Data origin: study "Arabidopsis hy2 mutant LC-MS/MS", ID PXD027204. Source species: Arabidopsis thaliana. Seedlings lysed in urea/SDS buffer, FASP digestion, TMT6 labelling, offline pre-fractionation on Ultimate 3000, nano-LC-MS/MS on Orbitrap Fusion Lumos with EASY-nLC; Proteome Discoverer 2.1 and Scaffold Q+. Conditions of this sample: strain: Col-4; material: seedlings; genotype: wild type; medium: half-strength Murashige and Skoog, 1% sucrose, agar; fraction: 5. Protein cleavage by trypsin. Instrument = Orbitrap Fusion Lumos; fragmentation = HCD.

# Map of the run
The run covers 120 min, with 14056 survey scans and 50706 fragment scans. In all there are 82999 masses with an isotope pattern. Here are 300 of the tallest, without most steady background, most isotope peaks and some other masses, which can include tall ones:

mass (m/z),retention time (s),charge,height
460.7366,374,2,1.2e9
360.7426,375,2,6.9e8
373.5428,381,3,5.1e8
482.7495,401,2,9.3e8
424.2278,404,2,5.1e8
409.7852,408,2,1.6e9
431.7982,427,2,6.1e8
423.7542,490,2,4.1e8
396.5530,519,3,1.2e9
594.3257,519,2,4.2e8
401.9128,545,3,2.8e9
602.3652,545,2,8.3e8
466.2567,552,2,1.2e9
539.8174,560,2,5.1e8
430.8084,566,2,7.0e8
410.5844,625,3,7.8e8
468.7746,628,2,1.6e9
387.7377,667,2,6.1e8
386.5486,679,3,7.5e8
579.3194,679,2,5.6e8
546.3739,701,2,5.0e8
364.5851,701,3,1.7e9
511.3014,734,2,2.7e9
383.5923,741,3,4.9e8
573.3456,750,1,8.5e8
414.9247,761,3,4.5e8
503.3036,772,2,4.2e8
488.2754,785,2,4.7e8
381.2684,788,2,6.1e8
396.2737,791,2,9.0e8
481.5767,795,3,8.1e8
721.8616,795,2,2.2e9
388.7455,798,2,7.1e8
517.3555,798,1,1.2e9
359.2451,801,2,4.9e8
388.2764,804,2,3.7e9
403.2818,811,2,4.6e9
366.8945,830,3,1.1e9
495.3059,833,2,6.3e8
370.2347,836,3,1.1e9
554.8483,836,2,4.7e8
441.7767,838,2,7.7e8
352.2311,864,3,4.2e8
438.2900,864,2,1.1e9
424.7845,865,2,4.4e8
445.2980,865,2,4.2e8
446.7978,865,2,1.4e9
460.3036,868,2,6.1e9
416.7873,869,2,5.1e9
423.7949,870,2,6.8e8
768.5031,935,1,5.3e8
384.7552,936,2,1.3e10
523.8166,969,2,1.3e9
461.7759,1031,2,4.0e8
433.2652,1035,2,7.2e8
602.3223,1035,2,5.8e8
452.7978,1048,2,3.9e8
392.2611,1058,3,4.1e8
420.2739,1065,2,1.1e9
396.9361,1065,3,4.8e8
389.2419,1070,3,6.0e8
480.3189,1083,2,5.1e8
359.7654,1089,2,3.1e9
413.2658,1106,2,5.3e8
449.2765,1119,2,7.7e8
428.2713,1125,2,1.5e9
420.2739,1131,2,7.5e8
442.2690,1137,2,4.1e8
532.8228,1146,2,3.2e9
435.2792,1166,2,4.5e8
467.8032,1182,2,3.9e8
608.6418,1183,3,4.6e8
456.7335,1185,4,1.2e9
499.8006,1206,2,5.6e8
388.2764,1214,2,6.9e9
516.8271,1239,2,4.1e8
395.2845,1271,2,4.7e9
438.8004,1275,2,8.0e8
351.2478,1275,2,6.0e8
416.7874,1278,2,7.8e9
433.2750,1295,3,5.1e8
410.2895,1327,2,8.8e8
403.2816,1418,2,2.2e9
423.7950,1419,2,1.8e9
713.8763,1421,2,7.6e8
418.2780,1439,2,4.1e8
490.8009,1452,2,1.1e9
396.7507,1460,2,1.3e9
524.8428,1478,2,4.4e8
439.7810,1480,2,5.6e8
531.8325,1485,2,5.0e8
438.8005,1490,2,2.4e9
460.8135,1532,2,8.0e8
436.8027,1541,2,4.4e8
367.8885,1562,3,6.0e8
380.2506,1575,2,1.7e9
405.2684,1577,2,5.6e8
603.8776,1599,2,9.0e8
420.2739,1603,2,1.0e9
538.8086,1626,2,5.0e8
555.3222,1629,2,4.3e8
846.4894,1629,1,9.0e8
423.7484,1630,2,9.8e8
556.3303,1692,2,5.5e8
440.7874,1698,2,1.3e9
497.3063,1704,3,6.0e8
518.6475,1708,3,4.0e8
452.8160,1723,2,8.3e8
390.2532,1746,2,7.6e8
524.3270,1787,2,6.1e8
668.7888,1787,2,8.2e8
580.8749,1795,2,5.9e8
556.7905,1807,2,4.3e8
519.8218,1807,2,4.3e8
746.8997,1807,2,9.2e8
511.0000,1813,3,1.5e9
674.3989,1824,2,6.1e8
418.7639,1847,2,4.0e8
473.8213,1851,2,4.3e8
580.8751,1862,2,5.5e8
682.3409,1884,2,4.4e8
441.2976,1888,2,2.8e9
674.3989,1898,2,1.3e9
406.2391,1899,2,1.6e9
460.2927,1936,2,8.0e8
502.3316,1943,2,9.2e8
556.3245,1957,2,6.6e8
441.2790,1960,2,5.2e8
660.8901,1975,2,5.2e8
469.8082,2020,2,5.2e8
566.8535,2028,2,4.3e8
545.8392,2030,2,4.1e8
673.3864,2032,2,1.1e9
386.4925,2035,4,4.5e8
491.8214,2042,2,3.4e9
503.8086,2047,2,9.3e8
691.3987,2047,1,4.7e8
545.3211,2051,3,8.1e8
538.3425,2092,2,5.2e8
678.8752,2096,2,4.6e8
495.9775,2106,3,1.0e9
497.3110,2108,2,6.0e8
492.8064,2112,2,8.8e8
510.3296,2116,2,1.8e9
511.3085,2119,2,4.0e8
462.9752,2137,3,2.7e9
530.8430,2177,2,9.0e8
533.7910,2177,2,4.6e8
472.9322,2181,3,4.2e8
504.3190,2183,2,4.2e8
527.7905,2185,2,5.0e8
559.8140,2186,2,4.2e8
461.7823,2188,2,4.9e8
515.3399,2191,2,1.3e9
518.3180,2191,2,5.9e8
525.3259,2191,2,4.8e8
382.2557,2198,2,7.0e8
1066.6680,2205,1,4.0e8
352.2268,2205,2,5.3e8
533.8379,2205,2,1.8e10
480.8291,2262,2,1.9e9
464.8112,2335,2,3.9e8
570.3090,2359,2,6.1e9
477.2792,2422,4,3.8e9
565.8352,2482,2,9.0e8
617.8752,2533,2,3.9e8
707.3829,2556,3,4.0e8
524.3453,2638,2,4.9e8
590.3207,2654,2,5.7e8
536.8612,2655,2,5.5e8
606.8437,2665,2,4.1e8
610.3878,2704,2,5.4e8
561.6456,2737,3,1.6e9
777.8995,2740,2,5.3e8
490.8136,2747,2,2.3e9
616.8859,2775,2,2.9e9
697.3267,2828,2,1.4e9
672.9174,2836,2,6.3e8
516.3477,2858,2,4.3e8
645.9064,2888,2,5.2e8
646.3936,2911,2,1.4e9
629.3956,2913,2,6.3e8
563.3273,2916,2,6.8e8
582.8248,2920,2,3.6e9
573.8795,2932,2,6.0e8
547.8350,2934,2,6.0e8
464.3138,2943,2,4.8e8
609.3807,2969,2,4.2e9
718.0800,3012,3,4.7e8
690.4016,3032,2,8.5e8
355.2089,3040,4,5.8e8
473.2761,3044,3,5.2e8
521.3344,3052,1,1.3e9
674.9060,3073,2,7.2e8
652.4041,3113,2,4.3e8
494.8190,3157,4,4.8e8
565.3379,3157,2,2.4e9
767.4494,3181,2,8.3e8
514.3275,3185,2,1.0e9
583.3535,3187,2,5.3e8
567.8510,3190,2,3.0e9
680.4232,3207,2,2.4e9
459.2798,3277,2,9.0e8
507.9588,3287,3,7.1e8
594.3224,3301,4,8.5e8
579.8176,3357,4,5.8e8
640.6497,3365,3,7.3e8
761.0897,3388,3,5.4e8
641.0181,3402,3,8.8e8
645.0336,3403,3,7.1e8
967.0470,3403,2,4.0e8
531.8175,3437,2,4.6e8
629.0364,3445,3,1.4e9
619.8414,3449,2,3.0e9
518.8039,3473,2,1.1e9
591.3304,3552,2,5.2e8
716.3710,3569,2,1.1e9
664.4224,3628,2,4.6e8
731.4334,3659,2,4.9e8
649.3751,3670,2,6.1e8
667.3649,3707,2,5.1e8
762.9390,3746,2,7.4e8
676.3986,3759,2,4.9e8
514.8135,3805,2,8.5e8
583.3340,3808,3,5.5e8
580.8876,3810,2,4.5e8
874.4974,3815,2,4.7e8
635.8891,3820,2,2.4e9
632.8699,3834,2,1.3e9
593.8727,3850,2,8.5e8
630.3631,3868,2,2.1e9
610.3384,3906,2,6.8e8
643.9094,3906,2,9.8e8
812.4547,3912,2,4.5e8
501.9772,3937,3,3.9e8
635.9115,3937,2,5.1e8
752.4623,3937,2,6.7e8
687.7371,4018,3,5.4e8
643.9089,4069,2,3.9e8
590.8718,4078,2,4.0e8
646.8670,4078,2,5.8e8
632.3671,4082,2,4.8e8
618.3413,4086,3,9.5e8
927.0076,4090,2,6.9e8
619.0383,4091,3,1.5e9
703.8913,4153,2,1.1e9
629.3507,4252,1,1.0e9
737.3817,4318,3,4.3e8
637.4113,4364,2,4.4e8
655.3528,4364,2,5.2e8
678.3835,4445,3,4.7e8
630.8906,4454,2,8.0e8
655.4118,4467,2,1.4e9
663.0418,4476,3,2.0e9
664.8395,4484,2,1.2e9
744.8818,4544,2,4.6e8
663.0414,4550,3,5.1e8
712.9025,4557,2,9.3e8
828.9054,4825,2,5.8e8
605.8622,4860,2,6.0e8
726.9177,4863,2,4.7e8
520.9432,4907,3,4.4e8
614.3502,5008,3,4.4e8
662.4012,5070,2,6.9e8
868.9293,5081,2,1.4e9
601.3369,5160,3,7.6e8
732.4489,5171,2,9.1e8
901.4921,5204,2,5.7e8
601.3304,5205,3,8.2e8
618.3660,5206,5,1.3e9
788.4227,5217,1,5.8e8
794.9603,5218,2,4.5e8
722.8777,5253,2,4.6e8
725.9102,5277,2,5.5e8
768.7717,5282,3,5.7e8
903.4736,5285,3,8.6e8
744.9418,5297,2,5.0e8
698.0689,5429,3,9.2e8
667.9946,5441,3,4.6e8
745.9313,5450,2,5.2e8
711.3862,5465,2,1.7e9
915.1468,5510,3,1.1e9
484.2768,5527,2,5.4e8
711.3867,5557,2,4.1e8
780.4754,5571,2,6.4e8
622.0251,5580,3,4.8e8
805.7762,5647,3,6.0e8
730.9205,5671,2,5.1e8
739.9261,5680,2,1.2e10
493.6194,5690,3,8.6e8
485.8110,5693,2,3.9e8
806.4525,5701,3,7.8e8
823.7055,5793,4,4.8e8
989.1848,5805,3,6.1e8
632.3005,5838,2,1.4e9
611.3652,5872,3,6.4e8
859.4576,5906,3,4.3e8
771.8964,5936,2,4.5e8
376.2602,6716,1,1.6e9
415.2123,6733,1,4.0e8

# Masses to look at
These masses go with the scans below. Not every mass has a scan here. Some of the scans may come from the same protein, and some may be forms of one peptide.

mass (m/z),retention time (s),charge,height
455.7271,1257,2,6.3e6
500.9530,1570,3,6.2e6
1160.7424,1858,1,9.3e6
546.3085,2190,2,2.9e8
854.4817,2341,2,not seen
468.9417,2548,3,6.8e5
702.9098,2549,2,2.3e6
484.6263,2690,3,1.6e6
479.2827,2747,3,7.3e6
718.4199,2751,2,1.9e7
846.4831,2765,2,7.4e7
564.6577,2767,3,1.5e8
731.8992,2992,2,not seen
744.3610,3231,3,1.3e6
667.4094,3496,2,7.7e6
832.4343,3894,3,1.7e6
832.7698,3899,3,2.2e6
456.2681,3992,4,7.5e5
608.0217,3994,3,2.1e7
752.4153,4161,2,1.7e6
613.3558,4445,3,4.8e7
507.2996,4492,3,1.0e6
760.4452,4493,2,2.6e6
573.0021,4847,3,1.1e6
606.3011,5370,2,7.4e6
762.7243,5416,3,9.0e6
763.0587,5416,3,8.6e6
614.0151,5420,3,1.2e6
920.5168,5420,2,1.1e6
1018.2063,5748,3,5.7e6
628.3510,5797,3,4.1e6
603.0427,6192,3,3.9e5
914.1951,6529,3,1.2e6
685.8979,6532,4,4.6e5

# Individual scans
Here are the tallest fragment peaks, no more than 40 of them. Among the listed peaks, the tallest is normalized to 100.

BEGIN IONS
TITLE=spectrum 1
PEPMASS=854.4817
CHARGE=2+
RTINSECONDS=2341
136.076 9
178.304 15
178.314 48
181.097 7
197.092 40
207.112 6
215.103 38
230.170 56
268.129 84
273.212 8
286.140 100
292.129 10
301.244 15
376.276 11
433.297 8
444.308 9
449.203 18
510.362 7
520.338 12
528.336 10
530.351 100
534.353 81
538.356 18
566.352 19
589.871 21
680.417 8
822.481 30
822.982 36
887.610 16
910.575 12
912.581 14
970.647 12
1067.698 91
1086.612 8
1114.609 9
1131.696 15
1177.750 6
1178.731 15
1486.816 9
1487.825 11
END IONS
Best candidate: (+42.01)-ATAYQPM(+15.99)K(+229.16)PGK(+229.16)
P(correct): 0.99
Alternatives: nothing close
Source protein: Small ribosomal subunit protein uS10z/uS10x (RPS20A, P49200)
Labelled peaks:
136.076,immonium Y
197.092,b2-H2O
215.103,b2
230.170,whole tag
268.129,b3-H2O
286.140,b3
292.129,int. YQ
376.276,y1
433.297,y2
449.203,b4
530.351,y3
534.353,y6-CH4SO++
566.352,y6++
822.481,p-CH4SO++
822.982,p-CH4SO++ M+1
887.610,y4
970.647,y5-CH4SO
1067.698,y6-CH4SO
1114.609,b8-CH4SO
1131.696,y6

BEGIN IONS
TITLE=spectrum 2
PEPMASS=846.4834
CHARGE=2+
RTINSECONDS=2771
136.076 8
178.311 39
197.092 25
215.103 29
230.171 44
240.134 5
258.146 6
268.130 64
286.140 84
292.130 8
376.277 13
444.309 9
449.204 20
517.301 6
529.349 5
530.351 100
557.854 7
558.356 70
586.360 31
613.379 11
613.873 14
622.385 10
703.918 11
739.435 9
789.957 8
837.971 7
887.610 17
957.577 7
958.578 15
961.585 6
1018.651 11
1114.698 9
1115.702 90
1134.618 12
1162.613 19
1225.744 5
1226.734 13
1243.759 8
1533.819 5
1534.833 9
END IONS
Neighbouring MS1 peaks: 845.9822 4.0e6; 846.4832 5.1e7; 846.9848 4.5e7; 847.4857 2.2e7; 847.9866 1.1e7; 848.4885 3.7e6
Relative to scan 1, the neutral mass is about 16.00 Da lighter. Shared peaks include scan 1's b2, b3, b4, y1, y3 and y4. Shifted by that mass, divided by the ion's charge: scan 1's y6 to 1115.702, y6++ to 558.356.
Best candidate: (+42.01)-ATAYQPMK(+229.16)PGK(+229.16)
P(correct): 0.99
Alternatives: nothing close
Source protein: Small ribosomal subunit protein uS10z/uS10x (RPS20A, P49200)
Labelled peaks:
136.076,immonium Y
197.092,b2-H2O
215.103,b2
230.171,whole tag
258.146,a3
268.130,b3-H2O
286.140,b3
292.130,int. YQ
376.277,y1
449.204,b4
530.351,y3
558.356,y6++
586.360,int. PMK(+229.16)
613.873,y7-NH3++
622.385,y7++
703.918,y8++
739.435,y9++
789.957,y10++
837.971,p-NH3++
887.610,y4
1018.651,y5
1115.702,y6
1134.618,a8
1162.613,b8
1226.734,y7-NH3
1243.759,y7

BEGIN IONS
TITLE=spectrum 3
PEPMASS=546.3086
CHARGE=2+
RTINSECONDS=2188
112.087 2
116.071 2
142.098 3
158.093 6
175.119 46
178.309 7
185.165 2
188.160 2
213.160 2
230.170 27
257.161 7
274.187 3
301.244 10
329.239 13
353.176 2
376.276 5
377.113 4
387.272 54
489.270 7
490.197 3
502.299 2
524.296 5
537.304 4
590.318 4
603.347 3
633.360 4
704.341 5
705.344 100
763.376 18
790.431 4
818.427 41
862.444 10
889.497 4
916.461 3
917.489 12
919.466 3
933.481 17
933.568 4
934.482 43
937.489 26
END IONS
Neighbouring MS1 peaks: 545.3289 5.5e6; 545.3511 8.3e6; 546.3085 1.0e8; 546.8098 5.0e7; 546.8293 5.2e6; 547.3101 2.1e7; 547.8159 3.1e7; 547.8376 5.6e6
Best candidate: (+229.16)-VC(+57.02)TDLVR
P(correct): 0.99
Alternatives: nothing close
Source protein: Small ribosomal subunit protein uS10z/uS10x (RPS20A, P49200) (or a close relative)
Labelled peaks:
112.087,immonium R-NH3
158.093,y1-NH3
175.119,y1
185.165,int. LV-CO
213.160,int. LV
230.170,whole tag
257.161,y2-NH3
274.187,y2
301.244,a1
329.239,b1
377.113,int. C(+57.02)TD
387.272,y3
489.270,b2
490.197,int. C(+57.02)TDL
502.299,y4
537.304,p-H2O++
590.318,b3
603.347,y5
705.344,b4
763.376,y6
790.431,a5
818.427,b5
889.497,a6
917.489,b6

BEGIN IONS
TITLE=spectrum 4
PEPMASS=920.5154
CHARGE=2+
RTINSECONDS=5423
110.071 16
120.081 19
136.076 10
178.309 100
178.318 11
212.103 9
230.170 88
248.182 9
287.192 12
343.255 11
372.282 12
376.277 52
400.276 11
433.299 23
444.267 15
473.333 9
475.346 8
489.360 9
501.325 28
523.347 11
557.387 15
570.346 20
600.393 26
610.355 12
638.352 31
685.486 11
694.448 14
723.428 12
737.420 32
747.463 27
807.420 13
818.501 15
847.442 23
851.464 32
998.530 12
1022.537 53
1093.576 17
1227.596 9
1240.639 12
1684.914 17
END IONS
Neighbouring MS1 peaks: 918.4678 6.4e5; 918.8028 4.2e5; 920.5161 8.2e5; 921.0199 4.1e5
Best candidate: (+229.16)-GLTVFAPSDEAFK(+229.16)
P(correct): 0.99
Alternatives: nothing close
Source protein: Fasciclin-like arabinogalactan protein 10 (FLA10, Q9LZX4) (or a close relative)
Labelled peaks:
120.081,immonium F
230.170,whole tag
287.192,b1
372.282,a2
376.277,y1
400.276,b2
473.333,a3
501.325,b3
523.347,y2
600.393,b4
723.428,y4
747.463,b5
818.501,b6
1022.537,y7
1093.576,y8
1240.639,y9

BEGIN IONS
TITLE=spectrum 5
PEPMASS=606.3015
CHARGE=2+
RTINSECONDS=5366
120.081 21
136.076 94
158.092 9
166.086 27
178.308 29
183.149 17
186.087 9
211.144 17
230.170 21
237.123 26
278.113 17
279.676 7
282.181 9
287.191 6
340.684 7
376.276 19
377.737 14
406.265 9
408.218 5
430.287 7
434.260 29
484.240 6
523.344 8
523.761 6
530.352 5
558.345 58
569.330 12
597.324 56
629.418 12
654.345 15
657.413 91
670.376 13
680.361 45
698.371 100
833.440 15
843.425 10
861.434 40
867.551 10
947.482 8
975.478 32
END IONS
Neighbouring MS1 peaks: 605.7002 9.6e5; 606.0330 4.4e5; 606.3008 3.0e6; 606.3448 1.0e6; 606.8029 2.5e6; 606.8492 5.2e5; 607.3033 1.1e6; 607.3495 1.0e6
Best candidate: (+229.16)-GFYTYNAF
P(correct): 0.99
Alternatives: nothing close
Source protein: Basic endochitinase B (CHI-B, P19171)
Labelled peaks:
120.081,immonium F
136.076,immonium Y
158.092,int. NA-CO
166.086,y1
186.087,int. NA
230.170,whole tag
237.123,y2
278.113,int. YN
287.191,b1
406.265,a2
434.260,b2
569.330,a3
597.324,b3
670.376,a4
680.361,b4-H2O
698.371,b4
833.440,a5
843.425,b5-H2O
861.434,b5
947.482,a6
975.478,b6

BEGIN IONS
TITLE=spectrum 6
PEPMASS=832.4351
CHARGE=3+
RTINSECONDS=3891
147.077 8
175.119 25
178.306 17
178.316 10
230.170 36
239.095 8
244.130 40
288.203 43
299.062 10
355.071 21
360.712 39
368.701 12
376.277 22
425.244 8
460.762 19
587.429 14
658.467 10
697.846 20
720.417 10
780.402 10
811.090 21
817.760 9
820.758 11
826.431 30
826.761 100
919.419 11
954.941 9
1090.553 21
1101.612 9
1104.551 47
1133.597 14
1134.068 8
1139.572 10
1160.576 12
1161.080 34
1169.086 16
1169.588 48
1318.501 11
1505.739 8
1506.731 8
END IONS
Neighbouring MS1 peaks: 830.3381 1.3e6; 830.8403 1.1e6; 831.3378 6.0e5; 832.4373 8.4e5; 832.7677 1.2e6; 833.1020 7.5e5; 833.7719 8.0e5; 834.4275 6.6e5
Best candidate: (+229.16)-K(+229.16)APC(+57.02)GEGTNTWDRFELR
P(correct): 0.90
Alternatives: nothing close
Source protein: Small ribosomal subunit protein uS10z/uS10x (RPS20A, P49200) (or a close relative)
Labelled peaks:
175.119,y1
230.170,whole tag
288.203,y2
360.712,y5++
587.429,b1
658.467,b2
697.846,y11++
720.417,y5
826.431,p-H2O+++
826.761,p-NH3+++
919.419,y15++
954.941,y16++
1101.612,b6
1104.551,b15++

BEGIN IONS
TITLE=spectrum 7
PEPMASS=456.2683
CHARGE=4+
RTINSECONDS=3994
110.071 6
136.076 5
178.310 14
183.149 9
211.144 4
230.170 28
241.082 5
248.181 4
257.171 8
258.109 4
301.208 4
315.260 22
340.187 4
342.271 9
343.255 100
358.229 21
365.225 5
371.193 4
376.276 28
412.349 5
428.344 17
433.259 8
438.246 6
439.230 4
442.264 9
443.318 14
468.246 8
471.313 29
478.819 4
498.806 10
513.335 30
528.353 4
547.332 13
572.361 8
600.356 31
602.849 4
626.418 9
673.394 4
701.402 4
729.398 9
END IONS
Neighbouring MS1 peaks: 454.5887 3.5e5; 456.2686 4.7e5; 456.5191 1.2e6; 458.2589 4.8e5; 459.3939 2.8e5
Best candidate: (+229.16)-AGLEEPLEQIHK(+229.16)
P(correct): 0.99
Alternatives: nothing close
Source protein: Small ribosomal subunit protein uS10z/uS10x (RPS20A, P49200)
Labelled peaks:
110.071,immonium H
183.149,int. PL-CO
211.144,int. PL
230.170,whole tag
257.171,y2++
258.109,int. EQ
301.208,b1
340.187,int. EPL
358.229,b2
365.225,y7+++
371.193,int. LEQ
376.276,y1
433.259,y5-H2O++
442.264,y5++
443.318,a3
468.246,int. PLEQ
471.313,b3
498.806,y6++
513.335,y2
547.332,y7++
572.361,a4
600.356,b4
602.849,y8-H2O++
626.418,y3
701.402,a5
729.398,b5

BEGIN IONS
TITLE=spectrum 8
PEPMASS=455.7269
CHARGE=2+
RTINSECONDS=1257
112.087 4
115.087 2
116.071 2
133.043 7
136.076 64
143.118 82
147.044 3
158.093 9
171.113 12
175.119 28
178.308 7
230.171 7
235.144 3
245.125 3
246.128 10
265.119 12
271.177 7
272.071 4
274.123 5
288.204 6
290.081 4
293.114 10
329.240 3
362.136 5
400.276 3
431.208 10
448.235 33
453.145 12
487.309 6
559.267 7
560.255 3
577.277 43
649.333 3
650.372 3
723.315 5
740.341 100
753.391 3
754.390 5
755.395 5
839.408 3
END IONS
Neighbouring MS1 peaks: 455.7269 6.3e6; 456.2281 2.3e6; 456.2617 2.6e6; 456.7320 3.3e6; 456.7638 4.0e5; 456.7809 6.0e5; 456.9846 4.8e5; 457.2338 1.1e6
Best candidate: no confident match

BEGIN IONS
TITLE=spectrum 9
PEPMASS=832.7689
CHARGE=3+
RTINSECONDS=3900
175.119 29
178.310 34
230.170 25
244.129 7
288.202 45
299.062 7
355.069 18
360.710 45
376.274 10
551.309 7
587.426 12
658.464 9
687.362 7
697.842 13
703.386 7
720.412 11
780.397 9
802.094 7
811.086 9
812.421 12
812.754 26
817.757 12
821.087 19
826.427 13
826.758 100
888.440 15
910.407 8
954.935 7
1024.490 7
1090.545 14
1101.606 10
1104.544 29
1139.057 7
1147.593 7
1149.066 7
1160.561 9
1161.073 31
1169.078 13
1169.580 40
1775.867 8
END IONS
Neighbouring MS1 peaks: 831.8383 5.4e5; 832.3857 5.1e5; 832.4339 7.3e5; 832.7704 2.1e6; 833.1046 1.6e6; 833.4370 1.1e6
Best candidate: (+229.16)-K(+229.16)APC(+57.02)GEGTNTWDRFELR picked at isotope +1
P(correct): 0.90
Alternatives: nothing close
Source protein: Small ribosomal subunit protein uS10z/uS10x (RPS20A, P49200) (or a close relative)
Labelled peaks:
175.119,y1
230.170,whole tag
288.202,y2
360.710,y5++
551.309,b6++
587.426,b1
658.464,b2
687.362,b9++
697.842,y11++
703.386,y5-NH3
720.412,y5
826.427,p-H2O+++
826.758,p-NH3+++
888.440,b12++
910.407,y15-H2O++
954.935,y16++
1101.606,b6
1104.544,b15++
1775.867,b12

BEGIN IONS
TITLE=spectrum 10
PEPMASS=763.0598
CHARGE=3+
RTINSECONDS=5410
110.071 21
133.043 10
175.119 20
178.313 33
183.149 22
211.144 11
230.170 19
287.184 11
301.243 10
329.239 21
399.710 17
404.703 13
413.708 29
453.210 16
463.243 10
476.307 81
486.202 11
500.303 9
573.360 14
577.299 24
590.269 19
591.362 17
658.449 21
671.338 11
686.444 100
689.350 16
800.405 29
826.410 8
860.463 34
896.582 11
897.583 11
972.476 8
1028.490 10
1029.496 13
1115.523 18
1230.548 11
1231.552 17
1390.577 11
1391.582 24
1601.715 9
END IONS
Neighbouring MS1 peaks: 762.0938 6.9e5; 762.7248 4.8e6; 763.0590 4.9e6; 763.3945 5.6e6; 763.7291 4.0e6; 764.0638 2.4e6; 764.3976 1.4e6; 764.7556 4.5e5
Best candidate: (+229.16)-VFPIPLC(+57.02)DSGGNPLHYDR picked at isotope +1
P(correct): 0.99
Alternatives: nothing close
Source protein: hypothetical protein (AT9943_LOCUS14412, A0A7G2EYW1)
Labelled peaks:
110.071,immonium H
133.043,immonium C(cam)
175.119,y1
183.149,int. PI-CO
211.144,int. PI
230.170,whole tag
301.243,a1
329.239,b1
453.210,y3
476.307,b2
486.202,int. PLC(+57.02)D
573.360,b3
590.269,y4
658.449,a4
686.444,b4
800.405,y6
896.582,b6
897.583,b6 M+1
1028.490,y9
1029.496,y9 M+1
1115.523,y10
1230.548,y11
1231.552,y11 M+1
1390.577,y12
1391.582,y12 M+1

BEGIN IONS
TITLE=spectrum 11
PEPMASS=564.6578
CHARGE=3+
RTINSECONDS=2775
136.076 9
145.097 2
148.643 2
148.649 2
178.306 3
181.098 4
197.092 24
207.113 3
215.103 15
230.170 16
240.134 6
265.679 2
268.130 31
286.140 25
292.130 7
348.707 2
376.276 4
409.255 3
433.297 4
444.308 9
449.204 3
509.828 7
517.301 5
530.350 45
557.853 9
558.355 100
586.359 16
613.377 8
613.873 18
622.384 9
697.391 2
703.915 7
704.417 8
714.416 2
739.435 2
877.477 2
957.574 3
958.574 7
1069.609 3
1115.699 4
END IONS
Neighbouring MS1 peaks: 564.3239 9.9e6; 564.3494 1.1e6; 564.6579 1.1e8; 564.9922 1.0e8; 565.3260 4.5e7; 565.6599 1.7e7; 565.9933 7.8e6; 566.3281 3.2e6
The same neutral mass as scan 2, in a different charge state and at about the same time. The peaks in common include scan 2's b4, y1, y3, y6, y6++, y7++, y8++ and y9++.
Best candidate: (+42.01)-ATAYQPMK(+229.16)PGK(+229.16)
P(correct): 0.99
Alternatives: nothing close
Source protein: Small ribosomal subunit protein uS10z/uS10x (RPS20A, P49200)
Labelled peaks:
136.076,immonium Y
197.092,b2-H2O
215.103,b2
230.170,whole tag
265.679,y3++
268.130,b3-H2O
286.140,b3
292.130,int. YQ
376.276,y1
433.297,y2
444.308,y4++
449.204,b4
509.828,y5++
530.350,y3
558.355,y6++
586.359,int. PMK(+229.16)
613.873,y7-NH3++
622.384,y7++
703.915,y8++
704.417,y8++ M+1
714.416,int. QPMK(+229.16)
739.435,y9++
1115.699,y6

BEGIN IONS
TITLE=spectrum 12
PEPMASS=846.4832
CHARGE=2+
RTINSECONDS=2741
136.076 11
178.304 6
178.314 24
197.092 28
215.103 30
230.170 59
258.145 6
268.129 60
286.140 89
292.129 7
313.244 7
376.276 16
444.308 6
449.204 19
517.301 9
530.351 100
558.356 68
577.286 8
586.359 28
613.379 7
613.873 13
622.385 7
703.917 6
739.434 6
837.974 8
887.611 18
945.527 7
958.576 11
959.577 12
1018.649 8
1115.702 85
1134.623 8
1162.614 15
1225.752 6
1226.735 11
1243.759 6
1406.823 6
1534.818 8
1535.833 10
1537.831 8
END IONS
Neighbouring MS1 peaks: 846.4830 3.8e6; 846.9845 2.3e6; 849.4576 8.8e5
Same neutral mass as scan 11, at another charge. The peaks in common include scan 11's b4, y1, y3, y6, y6++, y7++, y8++ and y9++.
Best candidate: (+42.01)-ATAYQPMK(+229.16)PGK(+229.16)
P(correct): 0.99
Alternatives: nothing close
Source protein: Small ribosomal subunit protein uS10z/uS10x (RPS20A, P49200)
Labelled peaks:
136.076,immonium Y
197.092,b2-H2O
215.103,b2
230.170,whole tag
258.145,a3
268.129,b3-H2O
286.140,b3
292.129,int. YQ
376.276,y1
449.204,b4
530.351,y3
558.356,y6++
586.359,int. PMK(+229.16)
613.873,y7-NH3++
622.385,y7++
703.917,y8++
739.434,y9++
837.974,p-NH3++
887.611,y4
1018.649,y5
1115.702,y6
1134.623,a8
1162.614,b8
1226.735,y7-NH3
1243.759,y7
1406.823,y8

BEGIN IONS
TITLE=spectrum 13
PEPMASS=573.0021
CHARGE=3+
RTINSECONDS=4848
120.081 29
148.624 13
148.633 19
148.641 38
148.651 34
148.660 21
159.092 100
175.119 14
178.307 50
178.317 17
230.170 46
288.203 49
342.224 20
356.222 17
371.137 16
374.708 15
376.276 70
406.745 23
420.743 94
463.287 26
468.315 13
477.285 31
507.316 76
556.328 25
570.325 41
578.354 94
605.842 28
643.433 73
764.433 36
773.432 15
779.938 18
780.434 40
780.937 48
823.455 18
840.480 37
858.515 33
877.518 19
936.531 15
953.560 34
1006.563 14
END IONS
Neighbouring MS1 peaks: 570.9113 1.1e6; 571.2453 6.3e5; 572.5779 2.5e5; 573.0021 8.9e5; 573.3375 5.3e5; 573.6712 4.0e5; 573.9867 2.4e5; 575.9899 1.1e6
Best candidate: (+229.16)-RVPEELWAMK(+229.16)
P(correct): 0.99
Alternatives: nothing close
Source protein: F21J9.27 (At1g24610, Q9FYK3)
Labelled peaks:
159.092,immonium W
230.170,whole tag
356.222,b4++
376.276,y1
420.743,b5++
468.315,b2-NH3
477.285,b6++
507.316,y2
570.325,b7++
578.354,y3
605.842,b8++
764.433,y4
823.455,b5-NH3
840.480,b5
877.518,y5
936.531,b6-NH3
953.560,b6
1006.563,y6

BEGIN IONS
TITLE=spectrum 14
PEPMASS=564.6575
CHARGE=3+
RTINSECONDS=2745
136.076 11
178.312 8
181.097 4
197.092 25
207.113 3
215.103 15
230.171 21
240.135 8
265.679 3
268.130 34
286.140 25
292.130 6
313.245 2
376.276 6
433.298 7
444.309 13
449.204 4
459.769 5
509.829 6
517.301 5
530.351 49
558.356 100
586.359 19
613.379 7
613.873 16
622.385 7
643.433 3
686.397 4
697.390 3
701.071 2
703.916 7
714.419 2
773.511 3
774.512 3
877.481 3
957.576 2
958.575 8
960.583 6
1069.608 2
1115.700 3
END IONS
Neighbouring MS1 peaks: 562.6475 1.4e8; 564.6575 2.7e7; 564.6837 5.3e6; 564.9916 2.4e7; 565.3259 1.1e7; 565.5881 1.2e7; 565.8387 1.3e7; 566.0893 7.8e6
Same precursor as scan 11. The peaks in common include that scan's y3, y3++, y4++, y5++, y6, y6++, y7++ and y8++.
Best candidate: (+42.01)-ATAYQPMK(+229.16)PGK(+229.16)
P(correct): 0.99
Alternatives: nothing close
Source protein: Small ribosomal subunit protein uS10z/uS10x (RPS20A, P49200)
Labelled peaks:
136.076,immonium Y
197.092,b2-H2O
215.103,b2
230.171,whole tag
265.679,y3++
268.130,b3-H2O
286.140,b3
292.130,int. YQ
376.276,y1
433.298,y2
444.309,y4++
449.204,b4
509.829,y5++
530.351,y3
558.356,y6++
586.359,int. PMK(+229.16)
613.873,y7-NH3++
622.385,y7++
703.916,y8++
714.419,int. QPMK(+229.16)
1115.700,y6

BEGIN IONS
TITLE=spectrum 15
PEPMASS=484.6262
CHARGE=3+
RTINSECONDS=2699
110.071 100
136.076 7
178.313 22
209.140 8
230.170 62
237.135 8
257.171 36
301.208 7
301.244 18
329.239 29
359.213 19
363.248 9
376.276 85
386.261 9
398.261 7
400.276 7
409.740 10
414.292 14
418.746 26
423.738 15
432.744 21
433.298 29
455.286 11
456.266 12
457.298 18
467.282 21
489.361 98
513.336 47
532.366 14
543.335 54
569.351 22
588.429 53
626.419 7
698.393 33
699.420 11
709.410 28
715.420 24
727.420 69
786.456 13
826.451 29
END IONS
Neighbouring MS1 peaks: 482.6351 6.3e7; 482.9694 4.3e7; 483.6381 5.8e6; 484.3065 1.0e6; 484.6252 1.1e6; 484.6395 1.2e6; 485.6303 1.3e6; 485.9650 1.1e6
Relative to scan 7, the neutral mass is about 370.19 Da lighter. Recurring here: scan 7's y1, y2, y2++ and y3. Shifted by that mass: that scan's b5 to 359.213 (b1 here).
Best candidate: (+229.16)-EPLEQIHK(+229.16)
P(correct): 0.99
Alternatives: nothing close
Source protein: Small ribosomal subunit protein uS10z/uS10x (RPS20A, P49200)
Labelled peaks:
110.071,immonium H
230.170,whole tag
257.171,y2++
359.213,b1
376.276,y1
456.266,b2
513.336,y2
569.351,b3
626.419,y3
698.393,b4
826.451,b5

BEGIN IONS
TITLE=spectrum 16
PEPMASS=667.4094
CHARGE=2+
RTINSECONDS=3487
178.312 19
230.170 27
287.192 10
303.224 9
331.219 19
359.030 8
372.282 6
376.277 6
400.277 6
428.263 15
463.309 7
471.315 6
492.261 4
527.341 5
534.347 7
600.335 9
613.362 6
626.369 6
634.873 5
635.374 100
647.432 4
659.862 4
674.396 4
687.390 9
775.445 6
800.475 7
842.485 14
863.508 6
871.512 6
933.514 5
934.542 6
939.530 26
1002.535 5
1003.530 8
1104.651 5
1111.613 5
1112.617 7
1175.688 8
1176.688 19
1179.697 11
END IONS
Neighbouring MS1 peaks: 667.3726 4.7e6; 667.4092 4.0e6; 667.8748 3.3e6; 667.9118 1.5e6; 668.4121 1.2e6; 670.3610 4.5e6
Best candidate: (+229.16)-GIASELASK(+229.16)
P(correct): 0.99
Alternatives: nothing close
Source protein: hypothetical protein (AT9943_LOCUS19589, A0A7G2FAU6)
Labelled peaks:
230.170,whole tag
287.192,b1
372.282,a2
376.277,y1
400.277,b2
463.309,y2
471.315,b3
534.347,y3
647.432,y4
687.390,b5
800.475,b6
863.508,y6
871.512,b7
934.542,y7
Probably mixed in: (+229.16)-TPVSLDM(+15.99)LGR, charge 2, m/z 667.37; its peaks: y4 492.261, b3 527.341, b6 842.485, y9 1003.530

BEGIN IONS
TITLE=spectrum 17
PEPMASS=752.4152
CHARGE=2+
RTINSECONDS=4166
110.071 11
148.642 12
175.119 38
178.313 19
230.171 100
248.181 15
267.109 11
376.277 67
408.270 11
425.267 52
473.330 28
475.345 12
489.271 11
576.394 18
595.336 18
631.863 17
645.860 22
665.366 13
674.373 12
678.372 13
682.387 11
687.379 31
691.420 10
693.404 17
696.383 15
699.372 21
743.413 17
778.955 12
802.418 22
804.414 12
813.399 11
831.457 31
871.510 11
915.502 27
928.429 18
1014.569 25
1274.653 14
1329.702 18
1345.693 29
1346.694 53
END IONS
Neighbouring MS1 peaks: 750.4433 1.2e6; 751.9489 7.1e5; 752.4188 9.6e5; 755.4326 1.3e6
Best candidate: (+229.16)-SFFSDDTVK(+229.16)
P(correct): 0.90
Alternatives: nothing close
Source protein: tRNA (guanosine(18)-2'-O)-methyltransferase TARBP1 (TRM3, F4JP86)
Labelled peaks:
230.171,whole tag
376.277,y1
475.345,y2
576.394,y3
691.420,y4
813.399,b5
928.429,b6

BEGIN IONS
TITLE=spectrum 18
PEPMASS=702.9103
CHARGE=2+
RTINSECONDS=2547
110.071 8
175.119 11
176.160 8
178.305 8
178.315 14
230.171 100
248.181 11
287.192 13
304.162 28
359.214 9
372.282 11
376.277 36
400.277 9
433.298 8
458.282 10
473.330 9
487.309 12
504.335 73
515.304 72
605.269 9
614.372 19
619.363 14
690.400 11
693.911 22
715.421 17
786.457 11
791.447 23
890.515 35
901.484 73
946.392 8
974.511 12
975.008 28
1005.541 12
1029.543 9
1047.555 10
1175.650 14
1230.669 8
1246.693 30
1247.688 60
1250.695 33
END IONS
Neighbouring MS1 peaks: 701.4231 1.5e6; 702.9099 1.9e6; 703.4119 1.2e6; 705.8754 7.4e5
Best candidate: (+229.16)-GLDVTADQK(+229.16)
P(correct): 0.99
Alternatives: nothing close
Source protein: Regulator of nonsense transcripts UPF2 (UPF2, F4IUX6)
Labelled peaks:
230.171,whole tag
287.192,b1
372.282,a2
376.277,y1
400.277,b2
487.309,a3
504.335,y2
515.304,b3
614.372,b4
619.363,y3
690.400,y4
693.911,p-H2O++
715.421,b5
786.457,b6
791.447,y5
890.515,y6
901.484,b7
1005.541,y7
1029.543,b8

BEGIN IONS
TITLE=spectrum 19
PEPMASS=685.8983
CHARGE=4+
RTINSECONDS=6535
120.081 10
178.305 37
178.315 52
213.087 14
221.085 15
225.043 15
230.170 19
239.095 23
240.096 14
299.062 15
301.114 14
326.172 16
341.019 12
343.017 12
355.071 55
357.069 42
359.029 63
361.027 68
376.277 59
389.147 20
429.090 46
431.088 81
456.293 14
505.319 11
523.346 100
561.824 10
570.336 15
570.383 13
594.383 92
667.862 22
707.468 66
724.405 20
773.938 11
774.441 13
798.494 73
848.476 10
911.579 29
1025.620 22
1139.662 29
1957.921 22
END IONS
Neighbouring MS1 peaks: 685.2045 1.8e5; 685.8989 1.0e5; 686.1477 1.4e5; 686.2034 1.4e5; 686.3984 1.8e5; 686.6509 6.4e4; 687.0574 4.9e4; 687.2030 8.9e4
Best candidate: (+229.16)-AIGVDLLNNPDLVANDAVIAFK(+229.16)
P(correct): 0.90
Alternatives: nothing close
Source protein: Basic endochitinase B (CHI-B, P19171)
Labelled peaks:
120.081,immonium F
230.170,whole tag
301.114,int. AND
326.172,int. PDL
376.277,y1
523.346,y2
570.383,b4
594.383,y3
707.468,y4
798.494,b6
911.579,b7
1025.620,b8
1139.662,b9

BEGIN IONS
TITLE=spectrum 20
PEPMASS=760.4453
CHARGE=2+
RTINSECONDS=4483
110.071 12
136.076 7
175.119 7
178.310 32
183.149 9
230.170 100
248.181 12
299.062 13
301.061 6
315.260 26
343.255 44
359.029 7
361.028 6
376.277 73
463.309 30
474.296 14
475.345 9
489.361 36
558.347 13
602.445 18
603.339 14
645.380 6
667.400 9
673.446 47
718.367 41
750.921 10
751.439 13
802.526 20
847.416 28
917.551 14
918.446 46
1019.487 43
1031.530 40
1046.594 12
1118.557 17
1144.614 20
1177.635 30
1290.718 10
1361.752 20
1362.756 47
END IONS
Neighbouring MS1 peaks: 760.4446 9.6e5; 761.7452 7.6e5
Best candidate: (+229.16)-IMEDEAIIK(+229.16)
P(correct): 0.99
Alternatives: nothing close
Source protein: F21J9.27 (At1g24610, Q9FYK3)
Labelled peaks:
230.170,whole tag
315.260,a1
343.255,b1
376.277,y1
474.296,b2
489.361,y2
602.445,y3
603.339,b3
718.367,b4
751.439,p-H2O++
802.526,y5
847.416,b5
917.551,y6
918.446,b6
1031.530,b7
1046.594,y7
1144.614,b8
1177.635,y8

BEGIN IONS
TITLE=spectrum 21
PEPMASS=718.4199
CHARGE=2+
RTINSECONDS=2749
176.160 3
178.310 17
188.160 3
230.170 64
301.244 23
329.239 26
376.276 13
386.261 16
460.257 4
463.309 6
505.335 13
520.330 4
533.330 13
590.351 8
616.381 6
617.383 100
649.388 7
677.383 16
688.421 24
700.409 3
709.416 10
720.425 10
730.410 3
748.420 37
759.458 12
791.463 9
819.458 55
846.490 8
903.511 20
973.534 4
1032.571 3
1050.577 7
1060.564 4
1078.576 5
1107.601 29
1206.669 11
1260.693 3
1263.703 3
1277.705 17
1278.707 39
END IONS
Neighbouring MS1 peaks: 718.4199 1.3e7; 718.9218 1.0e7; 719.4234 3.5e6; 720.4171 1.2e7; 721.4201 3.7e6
Best candidate: (+229.16)-VGFGSAAPGSK(+229.16)
P(correct): 0.99
Alternatives: nothing close
Source protein: Fasciclin-like arabinogalactan protein 10 (FLA10, Q9LZX4)
Labelled peaks:
230.170,whole tag
301.244,a1
329.239,b1
376.276,y1
386.261,b2
463.309,y2
505.335,a3
520.330,y3
533.330,b3
590.351,b4
617.383,y4
649.388,a5
677.383,b5
688.421,y5
709.416,p-H2O++
720.425,a6
730.410,b6-H2O
748.420,b6
759.458,y6
791.463,a7
819.458,b7
846.490,y7
903.511,y8
973.534,b9
1032.571,y9-H2O
1050.577,y9
1060.564,b10
1107.601,y10

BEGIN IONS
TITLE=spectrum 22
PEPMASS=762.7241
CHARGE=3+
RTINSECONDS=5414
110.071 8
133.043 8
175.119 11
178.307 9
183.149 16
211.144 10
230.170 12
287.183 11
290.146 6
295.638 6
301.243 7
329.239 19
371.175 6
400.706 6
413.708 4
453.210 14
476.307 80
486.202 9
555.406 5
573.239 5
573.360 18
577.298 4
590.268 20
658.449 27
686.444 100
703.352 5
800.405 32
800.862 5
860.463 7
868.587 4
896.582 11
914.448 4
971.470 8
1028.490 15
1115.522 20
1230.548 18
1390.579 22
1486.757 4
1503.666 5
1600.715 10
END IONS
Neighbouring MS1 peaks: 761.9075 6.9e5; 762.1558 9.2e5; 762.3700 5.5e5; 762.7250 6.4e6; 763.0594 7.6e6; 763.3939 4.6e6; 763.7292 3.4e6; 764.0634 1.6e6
Best candidate: (+229.16)-VFPIPLC(+57.02)DSGGNPLHYDR
P(correct): 0.99
Alternatives: nothing close
Source protein: hypothetical protein (AT9943_LOCUS14412, A0A7G2EYW1)
Labelled peaks:
110.071,immonium H
133.043,immonium C(cam)
175.119,y1
183.149,int. PI-CO
211.144,int. PI
230.170,whole tag
290.146,y2
295.638,y4++
301.243,a1
329.239,b1
371.175,int. PLC(+57.02)
400.706,y6++
453.210,y3
476.307,b2
486.202,int. PLC(+57.02)D
573.239,y4-NH3
573.360,b3
590.268,y4
658.449,a4
686.444,b4
703.352,y5
800.405,y6
800.862,y14++
868.587,a6
896.582,b6
914.448,y7
971.470,y8
1028.490,y9
1115.522,y10
1230.548,y11
1390.579,y12
1486.757,b12
1503.666,y13
1600.715,y14

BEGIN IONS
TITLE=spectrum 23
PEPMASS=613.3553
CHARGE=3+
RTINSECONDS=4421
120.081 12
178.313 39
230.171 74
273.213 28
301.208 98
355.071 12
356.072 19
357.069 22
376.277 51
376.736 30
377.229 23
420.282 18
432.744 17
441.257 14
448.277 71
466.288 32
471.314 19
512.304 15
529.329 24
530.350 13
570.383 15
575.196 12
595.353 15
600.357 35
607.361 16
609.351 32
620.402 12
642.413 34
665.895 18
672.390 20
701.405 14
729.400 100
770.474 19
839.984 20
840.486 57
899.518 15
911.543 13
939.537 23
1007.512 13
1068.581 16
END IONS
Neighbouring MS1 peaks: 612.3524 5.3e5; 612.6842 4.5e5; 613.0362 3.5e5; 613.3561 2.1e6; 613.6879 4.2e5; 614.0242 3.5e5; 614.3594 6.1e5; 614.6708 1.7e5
Relative to scan 7, this peptide measures about 16.00 Da heavier. Shared peaks include that scan's b1, b3, b4, b5 and y1. Moved by the same mass: that scan's y2 to 529.329, y3 to 642.413.
Best candidate: (+229.16)-AGLEEPLEQIH(+15.99)K(+229.16)
P(correct): 0.90
Alternatives: nothing close
Source protein: Small ribosomal subunit protein uS10z/uS10x (RPS20A, P49200)
Labelled peaks:
230.171,whole tag
273.213,a1
301.208,b1
376.277,y1
377.229,y4-NH3++
441.257,y5-H2O++
471.314,b3
512.304,y2-NH3
529.329,y2
600.357,b4
642.413,y3
701.405,a5
729.400,b5
770.474,y4
899.518,y5
911.543,a7
939.537,b7
1068.581,b8

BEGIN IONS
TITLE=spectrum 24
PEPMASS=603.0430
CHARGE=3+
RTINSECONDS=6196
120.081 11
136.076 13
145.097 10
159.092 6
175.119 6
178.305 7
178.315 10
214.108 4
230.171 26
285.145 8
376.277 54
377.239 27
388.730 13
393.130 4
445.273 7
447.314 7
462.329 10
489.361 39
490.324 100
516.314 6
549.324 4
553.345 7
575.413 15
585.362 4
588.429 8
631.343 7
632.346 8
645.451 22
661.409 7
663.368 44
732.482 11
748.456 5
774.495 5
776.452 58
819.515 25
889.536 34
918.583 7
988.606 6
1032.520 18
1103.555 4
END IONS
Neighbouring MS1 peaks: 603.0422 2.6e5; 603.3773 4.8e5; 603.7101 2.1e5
Best candidate: (+229.16)-TFANLLVSSGVIK(+229.16)
P(correct): 0.50
Alternatives: (+229.16)-TFANLLVSSGVLK(+229.16) (0.50)
Source protein: Fasciclin-like arabinogalactan protein 10 (FLA10, Q9LZX4) (or a close relative)
Labelled peaks (best match):
120.081,immonium F
230.171,whole tag
376.277,y1
489.361,y2
549.324,b3
588.429,y3
645.451,y4
663.368,b4
732.482,y5
748.456,a5
776.452,b5
819.515,y6
889.536,b6
918.583,y7
988.606,b7

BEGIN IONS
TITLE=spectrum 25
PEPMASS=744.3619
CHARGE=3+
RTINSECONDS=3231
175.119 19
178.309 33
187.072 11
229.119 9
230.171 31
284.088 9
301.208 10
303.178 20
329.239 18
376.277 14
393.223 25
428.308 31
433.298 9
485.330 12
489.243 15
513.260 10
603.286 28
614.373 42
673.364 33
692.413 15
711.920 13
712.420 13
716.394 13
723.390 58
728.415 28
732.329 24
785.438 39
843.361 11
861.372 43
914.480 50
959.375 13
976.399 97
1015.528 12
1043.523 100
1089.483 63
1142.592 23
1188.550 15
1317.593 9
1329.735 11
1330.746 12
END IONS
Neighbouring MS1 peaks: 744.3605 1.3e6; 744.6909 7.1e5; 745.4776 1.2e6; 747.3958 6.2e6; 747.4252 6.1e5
Best candidate: (+229.16)-VVGENGEEVLDEENGEQR
P(correct): 0.99
Alternatives: nothing close
Source protein: Regulator of nonsense transcripts UPF2 (UPF2, F4IUX6)
Labelled peaks:
175.119,y1
187.072,int. GE
229.119,int. EV
230.171,whole tag
303.178,y2
329.239,b1
428.308,b2
485.330,b3
489.243,y4
603.286,y5
614.373,b4
728.415,b5
732.329,y6
785.438,b6
843.361,y7-H2O
861.372,y7
914.480,b7
959.375,y8-NH3
976.399,y8
1015.528,a8
1043.523,b8
1089.483,y9
1142.592,b9
1188.550,y10
1317.593,y11

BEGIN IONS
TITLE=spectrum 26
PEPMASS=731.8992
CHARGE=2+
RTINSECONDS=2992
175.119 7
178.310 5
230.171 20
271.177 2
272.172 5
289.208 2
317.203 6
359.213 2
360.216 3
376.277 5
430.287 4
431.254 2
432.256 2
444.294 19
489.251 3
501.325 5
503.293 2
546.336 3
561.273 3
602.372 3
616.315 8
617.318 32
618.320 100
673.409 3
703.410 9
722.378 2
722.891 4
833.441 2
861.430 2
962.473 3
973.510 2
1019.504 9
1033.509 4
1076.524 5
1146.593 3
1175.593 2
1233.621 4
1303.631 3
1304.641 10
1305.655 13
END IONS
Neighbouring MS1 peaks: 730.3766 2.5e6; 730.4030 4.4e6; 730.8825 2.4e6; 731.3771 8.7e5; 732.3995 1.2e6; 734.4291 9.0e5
Best candidate: (+229.16)-SLATAC(+57.02)ADGVIR
P(correct): 0.99
Alternatives: nothing close
Source protein: hypothetical protein (AT9943_LOCUS14412, A0A7G2EYW1)
Labelled peaks:
175.119,y1
230.171,whole tag
271.177,y2-NH3
289.208,a1
317.203,b1
430.287,b2
444.294,y4
501.325,b3
602.372,b4
673.409,b5
722.891,p-H2O++
833.441,b6
861.430,y8
962.473,y9
1019.504,b8
1033.509,y10
1076.524,b9
1146.593,y11
1175.593,b10

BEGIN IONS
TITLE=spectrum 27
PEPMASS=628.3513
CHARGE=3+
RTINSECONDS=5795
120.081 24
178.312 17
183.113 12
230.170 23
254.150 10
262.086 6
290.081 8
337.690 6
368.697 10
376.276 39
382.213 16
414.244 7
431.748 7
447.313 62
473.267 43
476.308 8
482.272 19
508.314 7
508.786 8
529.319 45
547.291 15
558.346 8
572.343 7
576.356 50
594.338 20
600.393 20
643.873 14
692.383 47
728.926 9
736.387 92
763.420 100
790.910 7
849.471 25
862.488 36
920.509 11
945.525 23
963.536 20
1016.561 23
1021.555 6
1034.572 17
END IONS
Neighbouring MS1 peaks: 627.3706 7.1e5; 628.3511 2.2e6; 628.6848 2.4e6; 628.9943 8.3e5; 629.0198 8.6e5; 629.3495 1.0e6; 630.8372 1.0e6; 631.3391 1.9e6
Best candidate: (+229.16)-FVSEAVTAIC(+57.02)EAK(+229.16)
P(correct): 0.99
Alternatives: nothing close
Source protein: Regulator of nonsense transcripts UPF2 (UPF2, F4IUX6)
Labelled peaks:
120.081,immonium F
230.170,whole tag
262.086,int. C(+57.02)E-CO
290.081,int. C(+57.02)E
368.697,y4++
376.276,y1
447.313,y2
476.308,b2
558.346,y3-H2O
576.356,y3
692.383,b4
736.387,y4
763.420,b5
849.471,y5
862.488,b6
920.509,y6
945.525,b7-H2O
963.536,b7
1016.561,b8-H2O
1021.555,y7
1034.572,b8

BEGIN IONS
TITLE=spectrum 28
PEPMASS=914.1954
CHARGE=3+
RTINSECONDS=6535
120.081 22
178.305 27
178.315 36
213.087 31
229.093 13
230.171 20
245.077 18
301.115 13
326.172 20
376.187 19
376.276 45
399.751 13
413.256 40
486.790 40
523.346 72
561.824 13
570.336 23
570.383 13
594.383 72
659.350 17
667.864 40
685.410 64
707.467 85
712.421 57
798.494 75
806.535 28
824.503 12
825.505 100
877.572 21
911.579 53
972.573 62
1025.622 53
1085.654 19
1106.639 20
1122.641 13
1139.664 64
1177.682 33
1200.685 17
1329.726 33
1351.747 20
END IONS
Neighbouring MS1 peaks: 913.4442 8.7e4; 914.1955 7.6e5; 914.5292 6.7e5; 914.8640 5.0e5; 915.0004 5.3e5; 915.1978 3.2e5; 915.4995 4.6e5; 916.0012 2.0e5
The same neutral mass as scan 19, in a different charge state and at about the same time. Recurring here: scan 19's b6, b7, b8, b9, y1, y2, y3 and y4.
Best candidate: (+229.16)-AIGVDLLNNPDLVANDAVIAFK(+229.16)
P(correct): 0.99
Alternatives: nothing close
Source protein: Basic endochitinase B (CHI-B, P19171)
Labelled peaks:
120.081,immonium F
213.087,int. PD
229.093,int. NN
230.171,whole tag
301.115,int. AND
326.172,int. PDL
376.276,y1
523.346,y2
570.383,b4
594.383,y3
685.410,b5
707.467,y4
798.494,b6
806.535,y5
877.572,y6
911.579,b7
1025.622,b8
1106.639,y8
1122.641,b9-NH3
1139.664,b9
1177.682,y9
1351.747,b11

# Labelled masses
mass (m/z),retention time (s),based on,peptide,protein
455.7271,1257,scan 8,unknown,-
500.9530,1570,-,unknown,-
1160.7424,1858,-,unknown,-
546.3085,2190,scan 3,(+229.16)-VC(+57.02)TDLVR,RPS20A (or a close relative)
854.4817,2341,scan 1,(+42.01)-ATAYQPM(+15.99)K(+229.16)PGK(+229.16),RPS20A
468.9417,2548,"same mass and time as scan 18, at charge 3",(+229.16)-GLDVTADQK(+229.16),UPF2
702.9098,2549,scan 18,(+229.16)-GLDVTADQK(+229.16),UPF2
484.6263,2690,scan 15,(+229.16)-EPLEQIHK(+229.16),RPS20A
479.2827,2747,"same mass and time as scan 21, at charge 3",(+229.16)-VGFGSAAPGSK(+229.16),FLA10
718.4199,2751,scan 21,(+229.16)-VGFGSAAPGSK(+229.16),FLA10
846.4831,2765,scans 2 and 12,(+42.01)-ATAYQPMK(+229.16)PGK(+229.16),RPS20A
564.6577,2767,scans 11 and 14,(+42.01)-ATAYQPMK(+229.16)PGK(+229.16),RPS20A
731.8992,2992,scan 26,(+229.16)-SLATAC(+57.02)ADGVIR,hypothetical protein (A0A7G2EYW1)
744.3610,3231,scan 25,(+229.16)-VVGENGEEVLDEENGEQR,UPF2
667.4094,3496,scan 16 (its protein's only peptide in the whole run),(+229.16)-GIASELASK(+229.16),hypothetical protein (A0A7G2FAU6) (rests on one peptide)
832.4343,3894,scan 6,(+229.16)-K(+229.16)APC(+57.02)GEGTNTWDRFELR,RPS20A (or a close relative)
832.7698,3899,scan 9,(+229.16)-K(+229.16)APC(+57.02)GEGTNTWDRFELR picked at isotope +1,RPS20A (or a close relative)
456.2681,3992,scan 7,(+229.16)-AGLEEPLEQIHK(+229.16),RPS20A
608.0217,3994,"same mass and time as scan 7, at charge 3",(+229.16)-AGLEEPLEQIHK(+229.16),RPS20A
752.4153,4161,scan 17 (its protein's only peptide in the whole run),(+229.16)-SFFSDDTVK(+229.16),TRM3 (rests on one peptide)
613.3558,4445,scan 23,(+229.16)-AGLEEPLEQIH(+15.99)K(+229.16),RPS20A
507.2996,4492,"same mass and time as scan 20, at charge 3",(+229.16)-IMEDEAIIK(+229.16),F21J9.27 (Q9FYK3)
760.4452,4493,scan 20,(+229.16)-IMEDEAIIK(+229.16),F21J9.27 (Q9FYK3)
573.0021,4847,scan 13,(+229.16)-RVPEELWAMK(+229.16),F21J9.27 (Q9FYK3)
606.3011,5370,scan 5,(+229.16)-GFYTYNAF,CHI-B
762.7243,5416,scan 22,(+229.16)-VFPIPLC(+57.02)DSGGNPLHYDR,hypothetical protein (A0A7G2EYW1)
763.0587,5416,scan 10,(+229.16)-VFPIPLC(+57.02)DSGGNPLHYDR picked at isotope +1,hypothetical protein (A0A7G2EYW1)
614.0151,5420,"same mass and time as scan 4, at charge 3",(+229.16)-GLTVFAPSDEAFK(+229.16),FLA10 (or a close relative)
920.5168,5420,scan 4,(+229.16)-GLTVFAPSDEAFK(+229.16),FLA10 (or a close relative)
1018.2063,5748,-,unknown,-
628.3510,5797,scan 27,(+229.16)-FVSEAVTAIC(+57.02)EAK(+229.16),UPF2
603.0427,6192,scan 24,(+229.16)-TFANLLVSSGVIK(+229.16) (I or L uncertain),FLA10 (or a close relative)
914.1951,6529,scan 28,(+229.16)-AIGVDLLNNPDLVANDAVIAFK(+229.16),CHI-B
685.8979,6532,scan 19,(+229.16)-AIGVDLLNNPDLVANDAVIAFK(+229.16),CHI-B

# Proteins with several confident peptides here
- Scans 1, 2, 3, 6, 7, 9, 11, 12, 14, 15 and 23: 5 peptides of Small ribosomal subunit protein uS10z/uS10x (RPS20A, P49200). These scans cover residues 2-24, 40-46 and 72-88 of its 124 residues. 2 of the peptides could also come from a close relative.
- Scans 4, 21 and 24: 3 peptides of Fasciclin-like arabinogalactan protein 10 (FLA10, Q9LZX4). These scans cover residues 137-147, 202-214 and 223-235 of its 422 residues. 2 of the peptides could also come from a close relative.
- Scans 5, 19 and 28: 2 peptides of Basic endochitinase B (CHI-B, P19171). These scans cover residues 111-118 and 215-236 of its 335 residues.
- Scans 10, 22 and 26: 2 peptides of hypothetical protein (AT9943_LOCUS14412, A0A7G2EYW1). These scans cover residues 100-111 and 333-350 of its 573 residues.
- Scans 13 and 20: 2 peptides of F21J9.27 (At1g24610, Q9FYK3). These scans cover residues 105-114 and 424-432 of its 476 residues.
- Scans 18, 25 and 27: 3 peptides of Regulator of nonsense transcripts UPF2 (UPF2, F4IUX6). These scans cover residues 90-102, 230-238 and 1054-1071 of its 1181 residues.